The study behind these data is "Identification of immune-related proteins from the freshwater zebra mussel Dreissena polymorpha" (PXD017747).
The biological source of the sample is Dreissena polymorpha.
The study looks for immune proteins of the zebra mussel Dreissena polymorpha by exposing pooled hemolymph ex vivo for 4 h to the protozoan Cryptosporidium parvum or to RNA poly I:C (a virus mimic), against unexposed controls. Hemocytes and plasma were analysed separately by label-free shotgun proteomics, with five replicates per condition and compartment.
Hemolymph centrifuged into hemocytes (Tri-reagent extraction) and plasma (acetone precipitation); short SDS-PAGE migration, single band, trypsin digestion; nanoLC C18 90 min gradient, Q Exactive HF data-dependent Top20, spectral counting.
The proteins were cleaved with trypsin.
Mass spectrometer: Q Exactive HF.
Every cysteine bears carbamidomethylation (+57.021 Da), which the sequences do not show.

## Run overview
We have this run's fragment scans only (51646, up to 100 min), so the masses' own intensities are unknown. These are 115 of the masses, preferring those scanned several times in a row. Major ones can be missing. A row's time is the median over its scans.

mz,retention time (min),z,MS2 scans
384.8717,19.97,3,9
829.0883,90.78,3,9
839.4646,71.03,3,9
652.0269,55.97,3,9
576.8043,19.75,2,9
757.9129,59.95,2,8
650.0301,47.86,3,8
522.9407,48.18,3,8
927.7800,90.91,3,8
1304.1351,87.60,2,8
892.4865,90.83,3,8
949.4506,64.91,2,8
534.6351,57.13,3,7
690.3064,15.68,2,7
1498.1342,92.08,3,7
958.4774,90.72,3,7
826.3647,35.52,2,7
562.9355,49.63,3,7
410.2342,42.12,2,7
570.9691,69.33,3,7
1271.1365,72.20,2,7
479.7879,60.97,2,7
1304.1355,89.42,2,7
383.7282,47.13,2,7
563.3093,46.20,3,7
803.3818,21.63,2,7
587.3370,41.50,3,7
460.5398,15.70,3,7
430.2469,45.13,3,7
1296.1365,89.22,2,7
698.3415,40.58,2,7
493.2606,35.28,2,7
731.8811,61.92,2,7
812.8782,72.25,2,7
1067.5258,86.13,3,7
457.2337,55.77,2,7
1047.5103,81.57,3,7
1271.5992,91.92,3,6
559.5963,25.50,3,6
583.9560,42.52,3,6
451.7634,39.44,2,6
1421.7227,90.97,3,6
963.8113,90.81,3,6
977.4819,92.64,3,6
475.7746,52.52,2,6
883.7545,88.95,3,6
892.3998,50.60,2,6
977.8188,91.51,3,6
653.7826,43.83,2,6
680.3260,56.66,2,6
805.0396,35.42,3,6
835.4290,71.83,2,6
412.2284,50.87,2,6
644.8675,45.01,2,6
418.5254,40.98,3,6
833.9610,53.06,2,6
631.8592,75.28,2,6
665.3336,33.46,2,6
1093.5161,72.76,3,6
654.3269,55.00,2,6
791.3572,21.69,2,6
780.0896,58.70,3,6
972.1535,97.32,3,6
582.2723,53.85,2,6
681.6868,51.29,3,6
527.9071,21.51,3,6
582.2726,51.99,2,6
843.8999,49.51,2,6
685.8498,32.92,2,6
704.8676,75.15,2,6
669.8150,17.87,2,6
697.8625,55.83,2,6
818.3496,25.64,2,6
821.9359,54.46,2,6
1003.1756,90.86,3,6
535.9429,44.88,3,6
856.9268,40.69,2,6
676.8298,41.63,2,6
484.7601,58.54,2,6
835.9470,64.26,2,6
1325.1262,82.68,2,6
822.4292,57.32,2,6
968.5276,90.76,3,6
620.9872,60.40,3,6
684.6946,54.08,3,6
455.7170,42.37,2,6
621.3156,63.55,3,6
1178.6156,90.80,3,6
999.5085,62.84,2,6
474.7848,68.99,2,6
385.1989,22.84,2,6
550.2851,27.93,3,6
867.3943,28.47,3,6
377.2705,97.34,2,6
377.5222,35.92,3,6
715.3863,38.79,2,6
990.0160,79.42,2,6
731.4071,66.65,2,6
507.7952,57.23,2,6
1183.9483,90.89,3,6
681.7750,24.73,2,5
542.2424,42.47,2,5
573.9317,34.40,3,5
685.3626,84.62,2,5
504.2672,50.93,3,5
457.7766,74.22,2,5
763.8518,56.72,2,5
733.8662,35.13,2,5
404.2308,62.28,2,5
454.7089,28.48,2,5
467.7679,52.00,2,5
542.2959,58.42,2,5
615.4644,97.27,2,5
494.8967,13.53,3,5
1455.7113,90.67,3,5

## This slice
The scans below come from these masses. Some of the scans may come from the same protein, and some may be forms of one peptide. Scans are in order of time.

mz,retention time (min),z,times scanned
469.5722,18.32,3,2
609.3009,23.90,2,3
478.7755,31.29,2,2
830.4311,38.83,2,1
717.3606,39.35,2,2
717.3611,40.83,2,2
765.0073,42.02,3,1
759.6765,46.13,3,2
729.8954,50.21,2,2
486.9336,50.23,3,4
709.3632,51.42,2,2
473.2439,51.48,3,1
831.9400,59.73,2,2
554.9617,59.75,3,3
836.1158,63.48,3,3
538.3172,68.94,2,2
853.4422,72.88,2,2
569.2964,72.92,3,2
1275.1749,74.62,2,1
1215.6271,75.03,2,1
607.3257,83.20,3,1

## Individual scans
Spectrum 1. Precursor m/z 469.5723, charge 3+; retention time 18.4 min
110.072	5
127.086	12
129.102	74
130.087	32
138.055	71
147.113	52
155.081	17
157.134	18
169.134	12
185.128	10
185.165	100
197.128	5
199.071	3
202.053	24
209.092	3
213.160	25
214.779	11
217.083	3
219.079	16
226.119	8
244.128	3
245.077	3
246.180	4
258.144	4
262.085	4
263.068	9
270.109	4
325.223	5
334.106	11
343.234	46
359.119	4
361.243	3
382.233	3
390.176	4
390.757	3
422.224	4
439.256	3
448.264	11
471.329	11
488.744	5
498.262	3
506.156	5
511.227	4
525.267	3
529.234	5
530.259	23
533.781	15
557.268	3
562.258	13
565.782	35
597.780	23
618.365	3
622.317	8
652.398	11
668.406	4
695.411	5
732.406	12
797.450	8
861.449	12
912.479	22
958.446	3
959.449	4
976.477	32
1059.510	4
Likeliest peptide: VLAM(ox)DENM(ox)KPVK
Posterior probability: 99%
Could also be: none
Peak assignments: y1-H2O 129.102; y1-NH3 130.087; y1 147.113; int(LA-CO) 157.134; int(PV-CO) 169.134; int(LA) 185.128; a2 185.165; int(PV) 197.128; b2 213.160; int(DE-CO) 217.083; int(AM(ox)) 219.079; int(DE) 245.077; y2 246.180; int(NM(ox)) 262.085; int(M(ox)D) 263.068; y3-H2O 325.223; int(AM(ox)D) 334.106; y3 343.234; int(DEN) 359.119; y7-H2O^2 422.224; y4 471.329; y8^2 488.744; int(M(ox)DEN) 506.156; y9-CH4SO^2 530.259; y9^2 562.258; y10-CH4SO^2 565.782; y10^2 597.780; y5 618.365; y6-CH4SO 668.406; y6 732.406; y7-CH4SO 797.450; y7 861.449; y8-CH4SO 912.479; y8-NH3 959.449; y8 976.477; y9-CH4SO 1059.510

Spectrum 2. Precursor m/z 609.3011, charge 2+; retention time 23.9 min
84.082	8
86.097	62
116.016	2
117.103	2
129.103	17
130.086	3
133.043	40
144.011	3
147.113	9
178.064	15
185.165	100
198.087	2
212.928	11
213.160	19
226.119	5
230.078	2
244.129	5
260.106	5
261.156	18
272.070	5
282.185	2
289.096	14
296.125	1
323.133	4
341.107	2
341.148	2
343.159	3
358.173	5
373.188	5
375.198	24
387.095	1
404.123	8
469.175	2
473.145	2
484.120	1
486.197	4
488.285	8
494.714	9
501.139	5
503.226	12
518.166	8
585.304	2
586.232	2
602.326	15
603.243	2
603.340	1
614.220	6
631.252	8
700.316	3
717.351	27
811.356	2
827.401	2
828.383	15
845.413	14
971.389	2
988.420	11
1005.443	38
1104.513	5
Likeliest peptide: LVCQDNLNNK
Posterior probability: 99%
Could also be: none
Peak assignments: imm. K-NH3 84.082; imm. L/I 86.097; y1-H2O 129.103; y1-NH3 130.086; imm. C(cam) 133.043; y1 147.113; a2 185.165; b2 213.160; int(DN) 230.078; y2-NH3 244.129; int(VC) 260.106; y2 261.156; int(CQ) 289.096; int(DNL) 343.159; y3-NH3 358.173; b3 373.188; y3 375.198; int(CQD) 404.123; y4 488.285; y8-NH3^2 494.714; y8^2 503.226; int(CQDN) 518.166; y5-NH3 585.304; y5 602.326; y6 717.351; y7-H2O 827.401; y7-NH3 828.383; y7 845.413; y8-NH3 988.420; y8 1005.443; y9 1104.513

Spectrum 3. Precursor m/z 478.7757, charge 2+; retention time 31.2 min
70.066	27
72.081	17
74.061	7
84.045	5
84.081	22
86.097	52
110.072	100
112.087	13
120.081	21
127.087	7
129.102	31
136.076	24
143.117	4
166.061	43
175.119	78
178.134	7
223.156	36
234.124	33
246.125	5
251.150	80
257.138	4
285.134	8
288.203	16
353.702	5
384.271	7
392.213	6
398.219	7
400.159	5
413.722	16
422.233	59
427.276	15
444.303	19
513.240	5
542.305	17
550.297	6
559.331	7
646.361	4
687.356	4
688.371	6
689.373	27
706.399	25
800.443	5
Likeliest peptide: LHFDIRR
Posterior probability: 85%
Could also be: none
Peak assignments: imm. L/I 86.097; imm. H 110.072; imm. R-NH3 112.087; imm. F 120.081; y1 175.119; a2 223.156; b2 251.150; int(HF-CO) 257.138; int(HF) 285.134; y5^2 353.702; b3 398.219; int(HFD) 400.159; y6-NH3^2 413.722; y6^2 422.233; y3-NH3 427.276; y3 444.303; y4-NH3 542.305; y4 559.331; y5-NH3 689.373; y5 706.399

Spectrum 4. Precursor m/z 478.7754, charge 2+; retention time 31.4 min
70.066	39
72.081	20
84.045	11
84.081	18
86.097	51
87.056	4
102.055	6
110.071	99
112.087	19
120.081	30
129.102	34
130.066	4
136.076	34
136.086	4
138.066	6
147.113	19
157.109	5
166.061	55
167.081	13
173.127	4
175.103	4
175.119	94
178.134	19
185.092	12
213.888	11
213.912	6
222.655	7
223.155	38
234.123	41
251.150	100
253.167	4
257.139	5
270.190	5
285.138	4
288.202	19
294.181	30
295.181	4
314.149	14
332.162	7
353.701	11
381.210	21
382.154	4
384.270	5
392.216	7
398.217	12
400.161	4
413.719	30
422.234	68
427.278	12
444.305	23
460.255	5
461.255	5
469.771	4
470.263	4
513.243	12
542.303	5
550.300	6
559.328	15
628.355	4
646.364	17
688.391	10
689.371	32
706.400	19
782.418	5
Same precursor as scan 3 and at about the same time. Shared peaks include scan 3's b2, b3, y1, y3, y4, y5, y5^2 and y6^2.
Likeliest peptide: LHFDIRR
Posterior probability: 70%
Could also be: none
Peak assignments: imm. L/I 86.097; imm. H 110.071; imm. R-NH3 112.087; imm. F 120.081; y1-H2O 157.109; y1 175.119; a2 223.155; b2 251.150; int(IR) 270.190; y5^2 353.701; b3 398.217; int(HFD) 400.161; y6-NH3^2 413.719; y6^2 422.234; y3-NH3 427.278; y3 444.305; precursor-H2O^2 469.771; precursor-NH3^2 470.263; b4 513.243; y4-NH3 542.303; y4 559.328; y5-H2O 688.391; y5-NH3 689.371; y5 706.400; b6 782.418

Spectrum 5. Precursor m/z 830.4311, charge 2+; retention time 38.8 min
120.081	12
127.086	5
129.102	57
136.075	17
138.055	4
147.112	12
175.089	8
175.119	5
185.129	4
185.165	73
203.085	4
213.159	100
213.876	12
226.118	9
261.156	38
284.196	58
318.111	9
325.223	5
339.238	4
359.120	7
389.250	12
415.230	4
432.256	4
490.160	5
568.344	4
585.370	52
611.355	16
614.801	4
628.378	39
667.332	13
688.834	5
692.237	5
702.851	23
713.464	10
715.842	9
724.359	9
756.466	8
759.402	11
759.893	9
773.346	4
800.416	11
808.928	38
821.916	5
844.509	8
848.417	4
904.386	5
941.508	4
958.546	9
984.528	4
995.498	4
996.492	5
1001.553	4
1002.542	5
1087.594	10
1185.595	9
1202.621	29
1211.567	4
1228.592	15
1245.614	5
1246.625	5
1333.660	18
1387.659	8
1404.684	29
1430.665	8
Likeliest peptide: (carb)-VLAMDENMKPVKNK
Posterior probability: 60%
Could also be: VLAMDENMK(carb)PVKNK (confidence 15%)
Peak assignments (first sequence): y1-H2O 129.102; y1 147.112; y2 261.156; int(AMD) 318.111; int(KPV) 325.223; int(DEN) 359.120; y3 389.250; int(MDEN) 490.160; y5-NH3 568.344; y5 585.370; y11^2 667.332; y12^2 702.851; y6 713.464; y13^2 759.402; precursor-NH3^2 821.916; y7 844.509; y8 958.546; y9 1087.594; y10-NH3 1185.595; y10 1202.621; y11 1333.660; y12-NH3 1387.659; y12 1404.684

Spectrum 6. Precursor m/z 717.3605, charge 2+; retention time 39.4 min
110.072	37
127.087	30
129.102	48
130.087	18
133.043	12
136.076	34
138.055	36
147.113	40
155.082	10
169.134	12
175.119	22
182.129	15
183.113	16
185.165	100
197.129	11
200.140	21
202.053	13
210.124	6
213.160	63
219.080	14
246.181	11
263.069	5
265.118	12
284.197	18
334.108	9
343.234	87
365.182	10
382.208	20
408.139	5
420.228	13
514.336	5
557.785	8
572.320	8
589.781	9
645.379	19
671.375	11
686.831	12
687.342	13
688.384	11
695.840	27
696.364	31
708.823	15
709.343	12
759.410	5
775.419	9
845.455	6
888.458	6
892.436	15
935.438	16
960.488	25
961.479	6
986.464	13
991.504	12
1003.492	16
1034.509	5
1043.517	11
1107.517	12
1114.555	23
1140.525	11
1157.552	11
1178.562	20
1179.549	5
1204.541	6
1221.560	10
Relative to scan 1, this peptide measures about 27.01 Da heavier. Recurring here: that scan's b2, y1, y2 and y3. Moved by the same mass: scan 1's y5 to 645.379, y7 to 888.458, y8 to 1003.492.
Likeliest peptide: VLAM(ox)DENMK(carb)PVK
Posterior probability: 90%
Could also be: none
Peak assignments: y1-H2O 129.102; y1-NH3 130.087; y1 147.113; a2 185.165; b2 213.160; y2 246.181; b3 284.197; int(AM(ox)D) 334.108; y3 343.234; y4 514.336; y5 645.379; y7 888.458; y8-NH3 986.464; y8 1003.492; y10-NH3 1204.541; y10 1221.560

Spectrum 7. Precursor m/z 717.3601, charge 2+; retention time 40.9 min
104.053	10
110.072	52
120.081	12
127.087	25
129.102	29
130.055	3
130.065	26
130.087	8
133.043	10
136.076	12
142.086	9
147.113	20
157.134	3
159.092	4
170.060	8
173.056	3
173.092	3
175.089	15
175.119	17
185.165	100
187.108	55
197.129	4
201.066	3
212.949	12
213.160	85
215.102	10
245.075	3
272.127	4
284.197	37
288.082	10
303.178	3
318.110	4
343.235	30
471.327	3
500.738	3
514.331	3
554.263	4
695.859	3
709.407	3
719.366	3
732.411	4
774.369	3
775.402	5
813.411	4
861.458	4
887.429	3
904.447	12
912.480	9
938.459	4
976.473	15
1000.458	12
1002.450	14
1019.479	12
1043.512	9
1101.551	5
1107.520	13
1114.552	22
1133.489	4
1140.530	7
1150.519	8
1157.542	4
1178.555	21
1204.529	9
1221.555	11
The same precursor as scan 6. A modification may sit on another residue here, which would move the fragments between the two sites. Recurring here: that scan's b2, b3, y1, y3, y4 and y10.
Likeliest peptide: VLAMDENM(ox)K(carb)PVK
Posterior probability: 90%
Could also be: none
Peak assignments: imm. M 104.053; y1-H2O 129.102; y1-NH3 130.087; y1 147.113; a2 185.165; int(PV) 197.129; b2 213.160; int(DE) 245.075; b3 284.197; int(AMD) 318.110; y3 343.235; y4 514.331; y6 775.402; y7-NH3 887.429; y7 904.447; y8-NH3 1002.450; y8 1019.479; y9-NH3 1133.489; y9 1150.519; y10-NH3 1204.529; y10 1221.555

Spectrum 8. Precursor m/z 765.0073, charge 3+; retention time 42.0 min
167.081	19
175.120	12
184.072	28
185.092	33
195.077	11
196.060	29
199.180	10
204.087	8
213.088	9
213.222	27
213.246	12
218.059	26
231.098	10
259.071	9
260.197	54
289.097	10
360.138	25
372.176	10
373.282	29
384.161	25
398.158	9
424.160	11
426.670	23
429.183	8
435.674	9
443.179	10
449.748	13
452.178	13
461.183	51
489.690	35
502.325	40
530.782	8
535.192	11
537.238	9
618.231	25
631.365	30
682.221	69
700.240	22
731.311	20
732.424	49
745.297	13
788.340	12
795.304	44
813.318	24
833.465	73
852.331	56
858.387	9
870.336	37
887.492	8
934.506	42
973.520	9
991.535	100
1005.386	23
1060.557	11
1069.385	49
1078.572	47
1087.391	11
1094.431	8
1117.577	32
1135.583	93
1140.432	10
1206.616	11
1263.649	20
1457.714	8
Likeliest peptide: EM(ox)GNHDLGCGAGSGTTTEEILK
Posterior probability: 99%
Could also be: none
Peak assignments: b2-CH4SO 213.088; int(GC) 218.059; int(TE) 231.098; b2-H2O 259.071; y2 260.197; int(CGA) 289.097; int(TEE) 360.138; int(EEI) 372.176; y3 373.282; b7-H2O^2 398.158; int(GNHD) 424.160; b8-H2O^2 426.670; b8^2 435.674; y4 502.325; y10-H2O^2 530.782; b10-H2O^2 535.192; y5 631.365; b6-H2O 682.221; b6 700.240; y6 732.424; b7-H2O 795.304; b7 813.318; y7 833.465; b8-H2O 852.331; b8 870.336; y8 934.506; y9-H2O 973.520; y9 991.535; y10-H2O 1060.557; b10-H2O 1069.385; y10 1078.572; b10 1087.391; b11-CH4SO 1094.431; y11-H2O 1117.577; y11 1135.583; b11-H2O 1140.432; y12 1206.616; y13 1263.649

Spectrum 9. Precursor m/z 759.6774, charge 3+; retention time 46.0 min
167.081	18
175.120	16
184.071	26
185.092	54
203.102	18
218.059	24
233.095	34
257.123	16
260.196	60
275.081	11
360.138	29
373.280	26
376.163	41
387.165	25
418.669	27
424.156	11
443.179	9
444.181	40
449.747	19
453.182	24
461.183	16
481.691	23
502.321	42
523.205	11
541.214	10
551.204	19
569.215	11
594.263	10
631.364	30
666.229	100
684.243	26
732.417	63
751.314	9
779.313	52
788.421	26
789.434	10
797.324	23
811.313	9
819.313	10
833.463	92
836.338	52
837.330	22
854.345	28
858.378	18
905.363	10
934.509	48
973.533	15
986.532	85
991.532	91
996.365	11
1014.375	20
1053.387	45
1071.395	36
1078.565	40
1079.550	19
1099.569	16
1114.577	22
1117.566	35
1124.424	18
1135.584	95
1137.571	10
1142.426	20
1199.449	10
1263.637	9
Compared with scan 8, the neutral mass is about 15.99 Da lighter. Shared peaks include that scan's y5, y6, y7, y8, y9, y10, y11 and y13. Shifted by that mass: that scan's b6 to 684.243, b7 to 797.324, b8 to 854.345, b10 to 1071.395.
Likeliest peptide: EMGNHDLGCGAGSGTTTEEILK
Posterior probability: 99%
Could also be: none
Peak assignments: int(TT-H2O) 185.092; int(TT) 203.102; int(GC) 218.059; a2 233.095; y2 260.196; int(GCG) 275.081; int(TEE) 360.138; y3 373.280; b8-H2O^2 418.669; int(GNHD) 424.156; y4 502.321; a5 541.214; b5-H2O 551.204; b5 569.215; y5 631.364; b6-H2O 666.229; b6 684.243; y6 732.417; b7-H2O 779.313; b7 797.324; y7 833.463; b8-H2O 836.338; b8-NH3 837.330; b8 854.345; y8 934.509; y9-H2O 973.533; y9 991.532; b9-H2O 996.365; b9 1014.375; b10-H2O 1053.387; b10 1071.395; y10 1078.565; y11-H2O 1117.566; b11-H2O 1124.424; y11 1135.584; b11 1142.426; b12 1199.449; y13 1263.637

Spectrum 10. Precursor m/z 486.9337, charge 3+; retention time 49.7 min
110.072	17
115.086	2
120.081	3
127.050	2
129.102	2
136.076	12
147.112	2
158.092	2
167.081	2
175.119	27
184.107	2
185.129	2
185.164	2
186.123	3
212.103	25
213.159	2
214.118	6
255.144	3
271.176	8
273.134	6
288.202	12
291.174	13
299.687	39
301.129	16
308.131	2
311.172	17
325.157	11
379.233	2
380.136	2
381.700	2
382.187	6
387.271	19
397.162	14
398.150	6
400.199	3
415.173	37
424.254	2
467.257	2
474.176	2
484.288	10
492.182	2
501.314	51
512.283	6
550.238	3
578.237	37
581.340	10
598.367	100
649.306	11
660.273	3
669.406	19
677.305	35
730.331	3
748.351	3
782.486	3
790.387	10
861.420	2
Likeliest peptide: NYHYVIAPNVIR
Posterior probability: 99%
Could also be: none
Peak assignments: imm. H 110.072; imm. Y 136.076; y1-NH3 158.092; y1 175.119; int(PN-CO) 184.107; int(IA) 185.129; int(VI-CO) 185.164; int(NV-CO) 186.123; int(PN) 212.103; int(VI) 213.159; int(NV) 214.118; y2-NH3 271.176; int(YH-CO) 273.134; y2 288.202; y5-NH3^2 291.174; y5^2 299.687; int(YH) 301.129; int(PNV) 311.172; y3 387.271; b3-H2O 397.162; b3-NH3 398.150; int(HYV) 400.199; b3 415.173; int(PNVI) 424.254; y4-NH3 484.288; y4 501.314; a4 550.238; b4 578.237; y5-NH3 581.340; y5 598.367; a5 649.306; b5-NH3 660.273; y6 669.406; b5 677.305; y7 782.486; b6 790.387; b7 861.420

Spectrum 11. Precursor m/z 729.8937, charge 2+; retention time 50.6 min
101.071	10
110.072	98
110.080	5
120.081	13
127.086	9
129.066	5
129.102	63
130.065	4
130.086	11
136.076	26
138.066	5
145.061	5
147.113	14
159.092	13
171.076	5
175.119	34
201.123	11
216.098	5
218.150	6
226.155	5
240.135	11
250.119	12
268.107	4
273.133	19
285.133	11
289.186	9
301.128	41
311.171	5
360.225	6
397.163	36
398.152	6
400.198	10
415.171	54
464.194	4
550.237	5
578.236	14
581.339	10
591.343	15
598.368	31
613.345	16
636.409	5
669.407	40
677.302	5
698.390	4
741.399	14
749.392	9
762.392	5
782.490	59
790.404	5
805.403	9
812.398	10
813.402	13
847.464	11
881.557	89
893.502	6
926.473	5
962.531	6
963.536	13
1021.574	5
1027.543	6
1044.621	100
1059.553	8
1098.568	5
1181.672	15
Same neutral mass as scan 10, in a different charge state. The peaks in common include scan 10's b3, b4, b5, y1, y5, y6 and y7.
Likeliest peptide: NYHYVIAPNVIR
Posterior probability: 99%
Could also be: none
Peak assignments: imm. H 110.072; imm. Y 136.076; y1 175.119; a2 250.119; int(YH-CO) 273.133; int(YH) 301.128; int(PNV) 311.171; b3-H2O 397.163; int(HYV) 400.198; b3 415.171; int(YHY) 464.194; a4 550.237; b4 578.236; y5-NH3 581.339; y10^2 591.343; y5 598.368; y6 669.407; b5 677.302; y7 782.490; y8 881.557; y9 1044.621; y10 1181.672

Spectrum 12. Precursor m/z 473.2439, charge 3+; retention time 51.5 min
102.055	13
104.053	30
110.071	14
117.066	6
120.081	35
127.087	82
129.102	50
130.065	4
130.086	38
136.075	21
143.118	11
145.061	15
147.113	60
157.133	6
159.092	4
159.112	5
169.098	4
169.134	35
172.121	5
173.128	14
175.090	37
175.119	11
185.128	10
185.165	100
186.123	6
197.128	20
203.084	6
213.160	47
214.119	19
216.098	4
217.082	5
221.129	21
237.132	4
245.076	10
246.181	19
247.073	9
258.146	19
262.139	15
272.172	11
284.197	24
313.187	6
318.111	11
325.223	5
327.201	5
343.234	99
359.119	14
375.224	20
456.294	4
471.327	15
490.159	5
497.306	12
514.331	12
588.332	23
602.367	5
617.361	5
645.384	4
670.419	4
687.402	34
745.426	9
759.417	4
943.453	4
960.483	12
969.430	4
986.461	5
Compared with scan 7, this peptide measures about 16.00 Da lighter. The peaks in common include that scan's b2, b3, y1, y3 and y4. Shifted by that mass: scan 7's y6 to 759.417.
Likeliest peptide: VLAMDENMK(carb)PVK
Posterior probability: 90%
Could also be: none
Peak assignments: imm. E 102.055; imm. M 104.053; y1-H2O 129.102; y1-NH3 130.086; y1 147.113; y3^2 172.121; a2 185.165; b2 213.160; y2 246.181; b3 284.197; int(AMD) 318.111; y3-H2O 325.223; y3 343.234; int(DEN) 359.119; int(MDEN) 490.159; y4-NH3 497.306; y4 514.331; y6 759.417; y8-NH3 986.461

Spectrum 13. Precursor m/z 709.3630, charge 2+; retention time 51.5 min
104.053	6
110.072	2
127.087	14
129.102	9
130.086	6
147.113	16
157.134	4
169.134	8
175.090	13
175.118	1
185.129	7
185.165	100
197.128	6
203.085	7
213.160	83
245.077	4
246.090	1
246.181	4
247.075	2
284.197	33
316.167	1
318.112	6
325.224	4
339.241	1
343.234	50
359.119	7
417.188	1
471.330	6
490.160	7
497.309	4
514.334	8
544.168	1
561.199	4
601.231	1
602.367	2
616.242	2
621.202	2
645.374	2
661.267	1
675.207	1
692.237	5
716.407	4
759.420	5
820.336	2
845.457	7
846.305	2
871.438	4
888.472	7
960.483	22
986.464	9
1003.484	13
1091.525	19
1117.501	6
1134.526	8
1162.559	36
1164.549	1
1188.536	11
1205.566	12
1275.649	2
The same neutral mass as scan 12, in a different charge state and at about the same time. Shared peaks include that scan's b2, b3, y1, y2, y3, y4 and y6.
Likeliest peptide: VLAMDENMK(carb)PVK
Posterior probability: 90%
Could also be: none
Peak assignments: imm. M 104.053; y1-H2O 129.102; y1-NH3 130.086; y1 147.113; int(LA-CO) 157.134; int(PV-CO) 169.134; int(AM-CO) 175.090; int(LA) 185.129; a2 185.165; int(PV) 197.128; int(AM) 203.085; b2 213.160; int(DE) 245.077; int(NM) 246.090; y2 246.181; int(MD) 247.075; b3 284.197; int(LAM) 316.167; int(AMD) 318.112; y3-H2O 325.224; y3 343.234; int(DEN) 359.119; int(NMK(carb)) 417.188; int(MDEN) 490.160; y4-NH3 497.309; y4 514.334; y5 645.374; y6 759.420; y7-NH3 871.438; y8-NH3 986.464; y8 1003.484; y9-NH3 1117.501; y9 1134.526; y10-NH3 1188.536; y10 1205.566

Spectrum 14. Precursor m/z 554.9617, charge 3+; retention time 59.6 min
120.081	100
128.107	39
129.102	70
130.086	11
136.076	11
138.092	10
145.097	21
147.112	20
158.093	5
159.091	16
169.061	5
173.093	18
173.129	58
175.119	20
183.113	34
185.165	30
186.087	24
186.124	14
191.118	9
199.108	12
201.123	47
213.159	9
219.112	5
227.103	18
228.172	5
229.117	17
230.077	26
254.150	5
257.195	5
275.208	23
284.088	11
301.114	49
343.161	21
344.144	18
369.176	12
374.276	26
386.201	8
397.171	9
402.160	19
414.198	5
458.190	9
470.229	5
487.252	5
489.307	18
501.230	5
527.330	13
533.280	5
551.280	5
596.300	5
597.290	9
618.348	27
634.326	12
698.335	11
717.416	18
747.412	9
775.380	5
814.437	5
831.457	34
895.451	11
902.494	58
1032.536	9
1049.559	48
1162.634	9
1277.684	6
Likeliest peptide: VTANDLFANVEDVKK
Posterior probability: 99%
Could also be: none
Peak assignments: imm. F 120.081; y1-H2O 129.102; y1-NH3 130.086; int(TA-CO) 145.097; y1 147.112; int(AN-CO) 158.093; int(TA) 173.093; a2 173.129; b2-H2O 183.113; int(AN) 186.087; int(FA-CO) 191.118; b2 201.123; int(FA) 219.112; int(VK) 228.172; int(DL) 229.117; int(ND) 230.077; b3-H2O 254.150; y2-H2O 257.195; y2 275.208; int(AND) 301.114; int(NDL) 343.161; int(VED) 344.144; b4-NH3 369.176; y3 374.276; b4 386.201; int(TAND) 402.160; int(ANDL) 414.198; int(NVED) 458.190; y4 489.307; b5 501.230; b6-H2O 596.300; b6-NH3 597.290; y5 618.348; y6 717.416; y7-NH3 814.437; y7 831.457; y8 902.494; y9-NH3 1032.536; y9 1049.559; y10 1162.634; y11 1277.684

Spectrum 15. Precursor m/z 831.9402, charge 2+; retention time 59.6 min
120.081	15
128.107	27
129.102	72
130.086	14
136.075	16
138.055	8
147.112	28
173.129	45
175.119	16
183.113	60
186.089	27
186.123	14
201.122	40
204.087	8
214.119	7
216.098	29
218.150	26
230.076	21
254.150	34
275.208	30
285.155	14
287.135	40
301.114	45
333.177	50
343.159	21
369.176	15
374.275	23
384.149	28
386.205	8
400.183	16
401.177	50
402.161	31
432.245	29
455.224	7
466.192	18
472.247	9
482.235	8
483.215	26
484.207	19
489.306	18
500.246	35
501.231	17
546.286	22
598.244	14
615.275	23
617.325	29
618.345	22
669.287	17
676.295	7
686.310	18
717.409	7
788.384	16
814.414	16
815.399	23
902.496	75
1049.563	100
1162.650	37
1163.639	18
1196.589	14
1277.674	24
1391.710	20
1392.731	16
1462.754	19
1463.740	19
The same neutral mass as scan 14, at another charge and at about the same time. Shared peaks include scan 14's y3, y4, y5, y6, y8, y9, y10 and y11.
Likeliest peptide: VTANDLFANVEDVKK
Posterior probability: 99%
Could also be: none
Peak assignments: imm. F 120.081; y1-H2O 129.102; y1-NH3 130.086; y1 147.112; a2 173.129; b2-H2O 183.113; int(AN) 186.089; int(NV-CO) 186.123; b2 201.122; int(NV) 214.119; int(ND) 230.076; b3-H2O 254.150; y2 275.208; int(ANV) 285.155; int(TAN) 287.135; int(AND) 301.114; int(NDL) 343.159; b4-NH3 369.176; y3 374.275; b4 386.205; int(TAND) 402.161; b5-H2O 483.215; b5-NH3 484.207; y4 489.306; b5 501.231; y5 618.345; y6 717.409; b8-H2O 814.414; b8-NH3 815.399; y8 902.496; y9 1049.563; y10 1162.650; y11 1277.674; y12 1391.710; y13 1462.754

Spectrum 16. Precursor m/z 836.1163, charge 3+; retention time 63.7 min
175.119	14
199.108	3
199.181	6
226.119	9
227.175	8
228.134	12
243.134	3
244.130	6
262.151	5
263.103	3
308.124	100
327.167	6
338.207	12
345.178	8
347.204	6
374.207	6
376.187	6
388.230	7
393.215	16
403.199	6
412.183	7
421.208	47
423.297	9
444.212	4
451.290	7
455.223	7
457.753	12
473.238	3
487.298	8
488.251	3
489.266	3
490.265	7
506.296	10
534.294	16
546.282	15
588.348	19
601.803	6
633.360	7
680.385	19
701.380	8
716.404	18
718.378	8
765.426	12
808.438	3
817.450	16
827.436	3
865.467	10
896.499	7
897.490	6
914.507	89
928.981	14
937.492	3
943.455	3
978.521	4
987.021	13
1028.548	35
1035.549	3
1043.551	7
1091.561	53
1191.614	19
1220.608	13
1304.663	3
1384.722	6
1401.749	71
Likeliest peptide: SGYLIVQTDKPLYNPTQTVNVR
Posterior probability: 99%
Could also be: none
Peak assignments: y1 175.119; int(PT) 199.108; int(LI-CO) 199.181; int(LI) 227.175; int(VQ) 228.134; int(DK) 244.130; b3 308.124; int(PTQ) 327.167; int(TDK) 345.178; int(PLY) 374.207; y3 388.230; a4 393.215; b4-H2O 403.199; b4 421.208; int(VQTD) 444.212; y8^2 457.753; int(QTDK) 473.238; y4 487.298; int(PLYN) 488.251; a5 506.296; b5 534.294; y5 588.348; b6 633.360; y12^2 701.380; y6 716.404; y13^2 765.426; y7 817.450; y8-H2O 896.499; y8 914.507; y16-NH3^2 928.981; y16^2 937.492; y17-NH3^2 978.521; y17^2 987.021; y9 1028.548; y10 1191.614; y12-NH3 1384.722; y12 1401.749

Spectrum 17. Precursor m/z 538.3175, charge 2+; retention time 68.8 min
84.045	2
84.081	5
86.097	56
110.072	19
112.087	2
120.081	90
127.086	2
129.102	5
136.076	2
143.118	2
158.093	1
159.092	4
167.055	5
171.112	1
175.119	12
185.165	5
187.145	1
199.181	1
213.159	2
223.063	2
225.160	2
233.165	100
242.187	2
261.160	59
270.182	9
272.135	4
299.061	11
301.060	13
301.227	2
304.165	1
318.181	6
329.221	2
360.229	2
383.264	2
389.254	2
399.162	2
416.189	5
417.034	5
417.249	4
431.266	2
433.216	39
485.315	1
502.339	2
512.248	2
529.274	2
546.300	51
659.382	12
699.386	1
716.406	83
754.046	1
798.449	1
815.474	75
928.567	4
Likeliest peptide: FLVGILGSNR
Posterior probability: 99%
Could also be: none
Peak assignments: imm. L/I 86.097; imm. R-NH3 112.087; imm. F 120.081; int(GI-CO) 143.118; y1-NH3 158.093; int(GI) 171.112; y1 175.119; int(LV-CO) 185.165; int(LV) 213.159; a2 233.165; b2 261.160; int(LVG) 270.182; y2-NH3 272.135; b3 360.229; int(LVGI) 383.264; a4 389.254; y4-NH3 416.189; b4 417.249; y4 433.216; y5-NH3 529.274; y5 546.300; y6 659.382; y7 716.406; y8-NH3 798.449; y8 815.474; y9 928.567

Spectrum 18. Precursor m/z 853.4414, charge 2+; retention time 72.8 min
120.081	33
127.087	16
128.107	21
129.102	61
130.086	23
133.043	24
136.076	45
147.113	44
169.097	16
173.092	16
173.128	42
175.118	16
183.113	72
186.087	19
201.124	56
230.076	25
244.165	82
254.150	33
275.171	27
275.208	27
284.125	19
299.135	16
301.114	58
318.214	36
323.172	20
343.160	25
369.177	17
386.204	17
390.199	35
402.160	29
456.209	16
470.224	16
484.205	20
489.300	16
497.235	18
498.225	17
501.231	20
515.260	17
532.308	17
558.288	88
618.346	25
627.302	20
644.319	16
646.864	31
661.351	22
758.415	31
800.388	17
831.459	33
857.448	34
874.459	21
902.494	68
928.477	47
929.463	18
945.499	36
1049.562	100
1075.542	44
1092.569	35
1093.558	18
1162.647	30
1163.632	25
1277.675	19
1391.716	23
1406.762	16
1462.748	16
Compared with scan 15, the neutral mass is about 43.00 Da heavier. Shared peaks include scan 15's b2, b4, b5 and y1. Moved by the same mass: scan 15's y2 to 318.214, y4 to 532.308, y5 to 661.351, y8 to 945.499, y9 to 1092.569.
Likeliest peptide: VTANDLFANVEDVK(carb)K
Posterior probability: 85%
Could also be: none
Peak assignments: imm. F 120.081; y1-H2O 129.102; y1-NH3 130.086; y1 147.113; a2 173.128; b2-H2O 183.113; b2 201.124; a3 244.165; b3-H2O 254.150; int(AND) 301.114; y2 318.214; int(NDL) 343.160; b4-NH3 369.177; b4 386.204; int(TAND) 402.160; b5-NH3 484.205; b5 501.231; y4 532.308; y5-NH3 644.319; y5 661.351; y7 874.459; y8-NH3 928.477; y8 945.499; y9-NH3 1075.542; y9 1092.569

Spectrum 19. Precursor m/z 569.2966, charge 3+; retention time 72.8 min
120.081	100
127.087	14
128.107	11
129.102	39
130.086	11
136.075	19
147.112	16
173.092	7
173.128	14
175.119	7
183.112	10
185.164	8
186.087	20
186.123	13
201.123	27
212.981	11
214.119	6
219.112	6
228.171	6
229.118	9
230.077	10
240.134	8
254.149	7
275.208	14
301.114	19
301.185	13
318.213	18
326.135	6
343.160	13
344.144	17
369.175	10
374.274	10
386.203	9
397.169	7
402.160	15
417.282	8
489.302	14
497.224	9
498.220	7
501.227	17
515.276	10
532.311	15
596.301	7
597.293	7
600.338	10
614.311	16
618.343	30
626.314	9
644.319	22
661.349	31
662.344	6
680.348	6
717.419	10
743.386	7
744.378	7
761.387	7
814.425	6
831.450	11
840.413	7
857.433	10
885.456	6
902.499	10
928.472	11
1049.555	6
Same neutral mass and time as scan 18, whose b2, b4, b5, y2, y4 and y5 recur. So this is probably the same peptide, though this scan can't settle it alone.
Likeliest peptide: unassigned

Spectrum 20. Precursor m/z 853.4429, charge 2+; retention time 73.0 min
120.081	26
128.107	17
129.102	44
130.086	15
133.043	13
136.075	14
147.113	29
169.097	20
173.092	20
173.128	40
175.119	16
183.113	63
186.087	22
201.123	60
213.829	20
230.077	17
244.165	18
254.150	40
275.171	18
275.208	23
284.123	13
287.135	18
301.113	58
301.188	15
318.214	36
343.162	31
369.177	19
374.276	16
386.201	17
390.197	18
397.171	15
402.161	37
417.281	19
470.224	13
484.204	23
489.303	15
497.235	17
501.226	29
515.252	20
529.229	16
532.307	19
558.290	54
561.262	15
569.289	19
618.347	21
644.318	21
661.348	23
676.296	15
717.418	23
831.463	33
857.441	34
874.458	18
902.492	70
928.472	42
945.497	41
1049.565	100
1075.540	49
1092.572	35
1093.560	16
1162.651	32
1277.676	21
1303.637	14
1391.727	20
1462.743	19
The same neutral mass and time as scan 18, whose b4, b5, y2, y4, y5, y7, y8 and y9 recur. So it is probably the same peptide, though this scan can't settle it alone.
Likeliest peptide: unknown

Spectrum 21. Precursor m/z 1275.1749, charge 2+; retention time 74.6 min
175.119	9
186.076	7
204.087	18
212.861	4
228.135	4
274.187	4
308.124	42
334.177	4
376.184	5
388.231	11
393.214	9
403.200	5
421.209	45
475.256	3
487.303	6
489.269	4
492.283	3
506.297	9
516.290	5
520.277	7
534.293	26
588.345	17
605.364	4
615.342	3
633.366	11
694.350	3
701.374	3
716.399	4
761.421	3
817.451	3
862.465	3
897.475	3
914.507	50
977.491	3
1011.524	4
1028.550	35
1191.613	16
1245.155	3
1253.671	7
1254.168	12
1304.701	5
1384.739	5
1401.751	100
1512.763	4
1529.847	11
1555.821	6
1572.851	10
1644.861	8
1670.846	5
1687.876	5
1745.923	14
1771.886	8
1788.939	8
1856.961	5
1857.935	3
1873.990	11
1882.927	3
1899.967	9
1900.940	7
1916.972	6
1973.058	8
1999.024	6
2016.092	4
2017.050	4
Against scan 16, this peptide measures about 43.01 Da heavier. Recurring here: scan 16's y5, y6, y7, y8, y9, y10, y12 and y12^2.
Likeliest peptide: SGYLIVQTDK(carb)PLYNPTQTVNVR
Posterior probability: 90%
Could also be: none
Peak assignments: y1 175.119; int(VQ) 228.135; y2 274.187; b3 308.124; int(GYL) 334.177; y3 388.231; a4 393.214; b4-H2O 403.200; b4 421.209; y4 487.303; a5 506.297; b5-H2O 516.290; b5 534.293; y5 588.345; a6 605.364; b6-H2O 615.342; b6 633.366; y12^2 701.374; y6 716.399; b7 761.421; y7 817.451; b8 862.465; y8-NH3 897.475; y8 914.507; b9 977.491; y9-NH3 1011.524; y9 1028.550; y10 1191.613; y11 1304.701; y12-NH3 1384.739; y12 1401.751; y13-NH3 1555.821; y13 1572.851; y14-NH3 1670.846; y14 1687.876; y15-NH3 1771.886; y15 1788.939; y16-NH3 1899.967; y16 1916.972; y17-NH3 1999.024

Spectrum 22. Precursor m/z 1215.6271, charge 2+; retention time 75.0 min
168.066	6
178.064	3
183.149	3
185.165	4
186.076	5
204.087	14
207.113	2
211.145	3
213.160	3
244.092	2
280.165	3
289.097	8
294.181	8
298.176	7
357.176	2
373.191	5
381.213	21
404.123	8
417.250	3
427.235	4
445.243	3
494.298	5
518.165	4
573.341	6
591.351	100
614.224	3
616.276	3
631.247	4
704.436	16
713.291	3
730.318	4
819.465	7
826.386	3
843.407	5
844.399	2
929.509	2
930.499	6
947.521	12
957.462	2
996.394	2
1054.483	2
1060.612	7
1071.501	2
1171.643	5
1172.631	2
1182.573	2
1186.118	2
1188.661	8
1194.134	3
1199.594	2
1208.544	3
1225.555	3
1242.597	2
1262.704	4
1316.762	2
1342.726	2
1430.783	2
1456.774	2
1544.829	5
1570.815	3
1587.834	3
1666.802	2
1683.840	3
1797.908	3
Against scan 2, the neutral mass is about 1212.65 Da heavier. The peaks in common include scan 2's b2 and b3. Moved by the same mass: that scan's y3 to 1587.834 (y13 here).
Likeliest peptide: LVCQDNLNNK(carb)QIQDIPLSFK
Posterior probability: 90%
Could also be: none
Peak assignments: int(IP-CO) 183.149; a2 185.165; int(IP) 211.145; b2 213.160; int(QD) 244.092; int(PLS-H2O) 280.165; int(CQ) 289.097; y2 294.181; int(PLS) 298.176; int(IQD) 357.176; b3 373.191; y3 381.213; int(CQD) 404.123; int(PLSF) 445.243; y4 494.298; int(CQDN) 518.165; y5-H2O 573.341; y5 591.351; b5 616.276; y6 704.436; b6-NH3 713.291; b6 730.318; y7 819.465; b7-NH3 826.386; b7 843.407; y8-H2O 929.509; y8-NH3 930.499; y8 947.521; y9 1060.612; b9 1071.501; y10-NH3 1171.643; y10 1188.661; b10-NH3 1225.555; b10 1242.597; y11-NH3 1342.726; y12-NH3 1456.774; y13-NH3 1570.815; y13 1587.834

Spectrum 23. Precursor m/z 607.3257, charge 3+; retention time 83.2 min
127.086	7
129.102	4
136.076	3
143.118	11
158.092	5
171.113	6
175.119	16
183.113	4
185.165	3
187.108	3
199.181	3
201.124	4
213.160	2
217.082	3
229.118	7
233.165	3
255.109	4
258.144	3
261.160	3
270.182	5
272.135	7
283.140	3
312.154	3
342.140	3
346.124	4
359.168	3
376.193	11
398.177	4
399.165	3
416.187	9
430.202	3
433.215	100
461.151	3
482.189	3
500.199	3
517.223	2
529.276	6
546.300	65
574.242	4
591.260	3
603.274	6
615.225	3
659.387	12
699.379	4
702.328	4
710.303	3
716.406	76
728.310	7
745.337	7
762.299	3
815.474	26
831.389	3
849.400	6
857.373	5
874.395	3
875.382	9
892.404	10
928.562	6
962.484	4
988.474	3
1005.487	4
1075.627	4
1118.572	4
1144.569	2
Likeliest peptide: LDSQE(co2)KFLVGILGSNR
Posterior probability: 45%
Could also be: none
Peak assignments: int(GI-CO) 143.118; y1-NH3 158.092; int(GI) 171.113; y1 175.119; int(LV-CO) 185.165; a2 201.124; int(LV) 213.160; b2 229.118; int(FL-CO) 233.165; int(LGS) 258.144; int(FL) 261.160; int(LVG) 270.182; y2-NH3 272.135; y3-NH3 359.168; y3 376.193; y4-NH3 416.187; y4 433.215; int(SQE(co2)K) 517.223; y5-NH3 529.276; y5 546.300; y6 659.387; y7-NH3 699.379; y7 716.406; b6-NH3 728.310; b6 745.337; y8 815.474; b7-H2O 874.395; b7-NH3 875.382; b7 892.404; y9 928.562; b8 1005.487; y10 1075.627

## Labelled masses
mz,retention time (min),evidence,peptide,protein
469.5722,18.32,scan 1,VLAM(ox)DENM(ox)KPVK,NTR domain-containing protein (A0A9D4E2J1)
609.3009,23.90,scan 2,LVCQDNLNNK,NTR domain-containing protein (A0A9D4E2J1)
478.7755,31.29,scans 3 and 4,LHFDIRR,a variant or close relative of NTR domain-containing protein (A0A9D4E2J1)
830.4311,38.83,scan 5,(carb)-VLAMDENMKPVKNK (uncertain),"NTR domain-containing protein (A0A9D4E2J1), if the peptide is right"
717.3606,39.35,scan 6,VLAM(ox)DENMK(carb)PVK,NTR domain-containing protein (A0A9D4E2J1)
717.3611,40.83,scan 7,VLAMDENM(ox)K(carb)PVK,NTR domain-containing protein (A0A9D4E2J1)
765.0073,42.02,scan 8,EM(ox)GNHDLGCGAGSGTTTEEILK,a variant or close relative of NTR domain-containing protein (A0A9D4E2J1)
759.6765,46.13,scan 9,EMGNHDLGCGAGSGTTTEEILK,a variant or close relative of NTR domain-containing protein (A0A9D4E2J1)
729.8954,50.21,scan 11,NYHYVIAPNVIR,NTR domain-containing protein (A0A9D4E2J1)
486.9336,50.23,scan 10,NYHYVIAPNVIR,NTR domain-containing protein (A0A9D4E2J1)
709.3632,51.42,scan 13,VLAMDENMK(carb)PVK,NTR domain-containing protein (A0A9D4E2J1)
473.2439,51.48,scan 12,VLAMDENMK(carb)PVK,NTR domain-containing protein (A0A9D4E2J1)
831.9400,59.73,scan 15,VTANDLFANVEDVKK,NTR domain-containing protein (A0A9D4E2J1)
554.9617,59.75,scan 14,VTANDLFANVEDVKK,NTR domain-containing protein (A0A9D4E2J1)
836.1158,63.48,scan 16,SGYLIVQTDKPLYNPTQTVNVR,NTR domain-containing protein (A0A9D4E2J1)
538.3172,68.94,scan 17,FLVGILGSNR,NTR domain-containing protein (A0A9D4E2J1)
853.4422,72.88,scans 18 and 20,VTANDLFANVEDVK(carb)K,NTR domain-containing protein (A0A9D4E2J1)
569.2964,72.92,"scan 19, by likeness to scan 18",VTANDLFANVEDVK(carb)K,NTR domain-containing protein (A0A9D4E2J1)
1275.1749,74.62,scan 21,SGYLIVQTDK(carb)PLYNPTQTVNVR,NTR domain-containing protein (A0A9D4E2J1)
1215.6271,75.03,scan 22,LVCQDNLNNK(carb)QIQDIPLSFK,NTR domain-containing protein (A0A9D4E2J1)
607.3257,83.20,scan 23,LDSQE(co2)KFLVGILGSNR (only a guess),"NTR domain-containing protein (A0A9D4E2J1), if the peptide is right"

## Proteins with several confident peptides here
- Scans 1, 2, 3, 6, 7, 8, 9, 10, 11, 12, 13, 14, 15, 16, 17, 18, 21 and 22: 9 peptides of NTR domain-containing protein (DPMN_172131, A0A9D4E2J1) or of its close relatives. Scans 4, 5 and 23 may belong here too.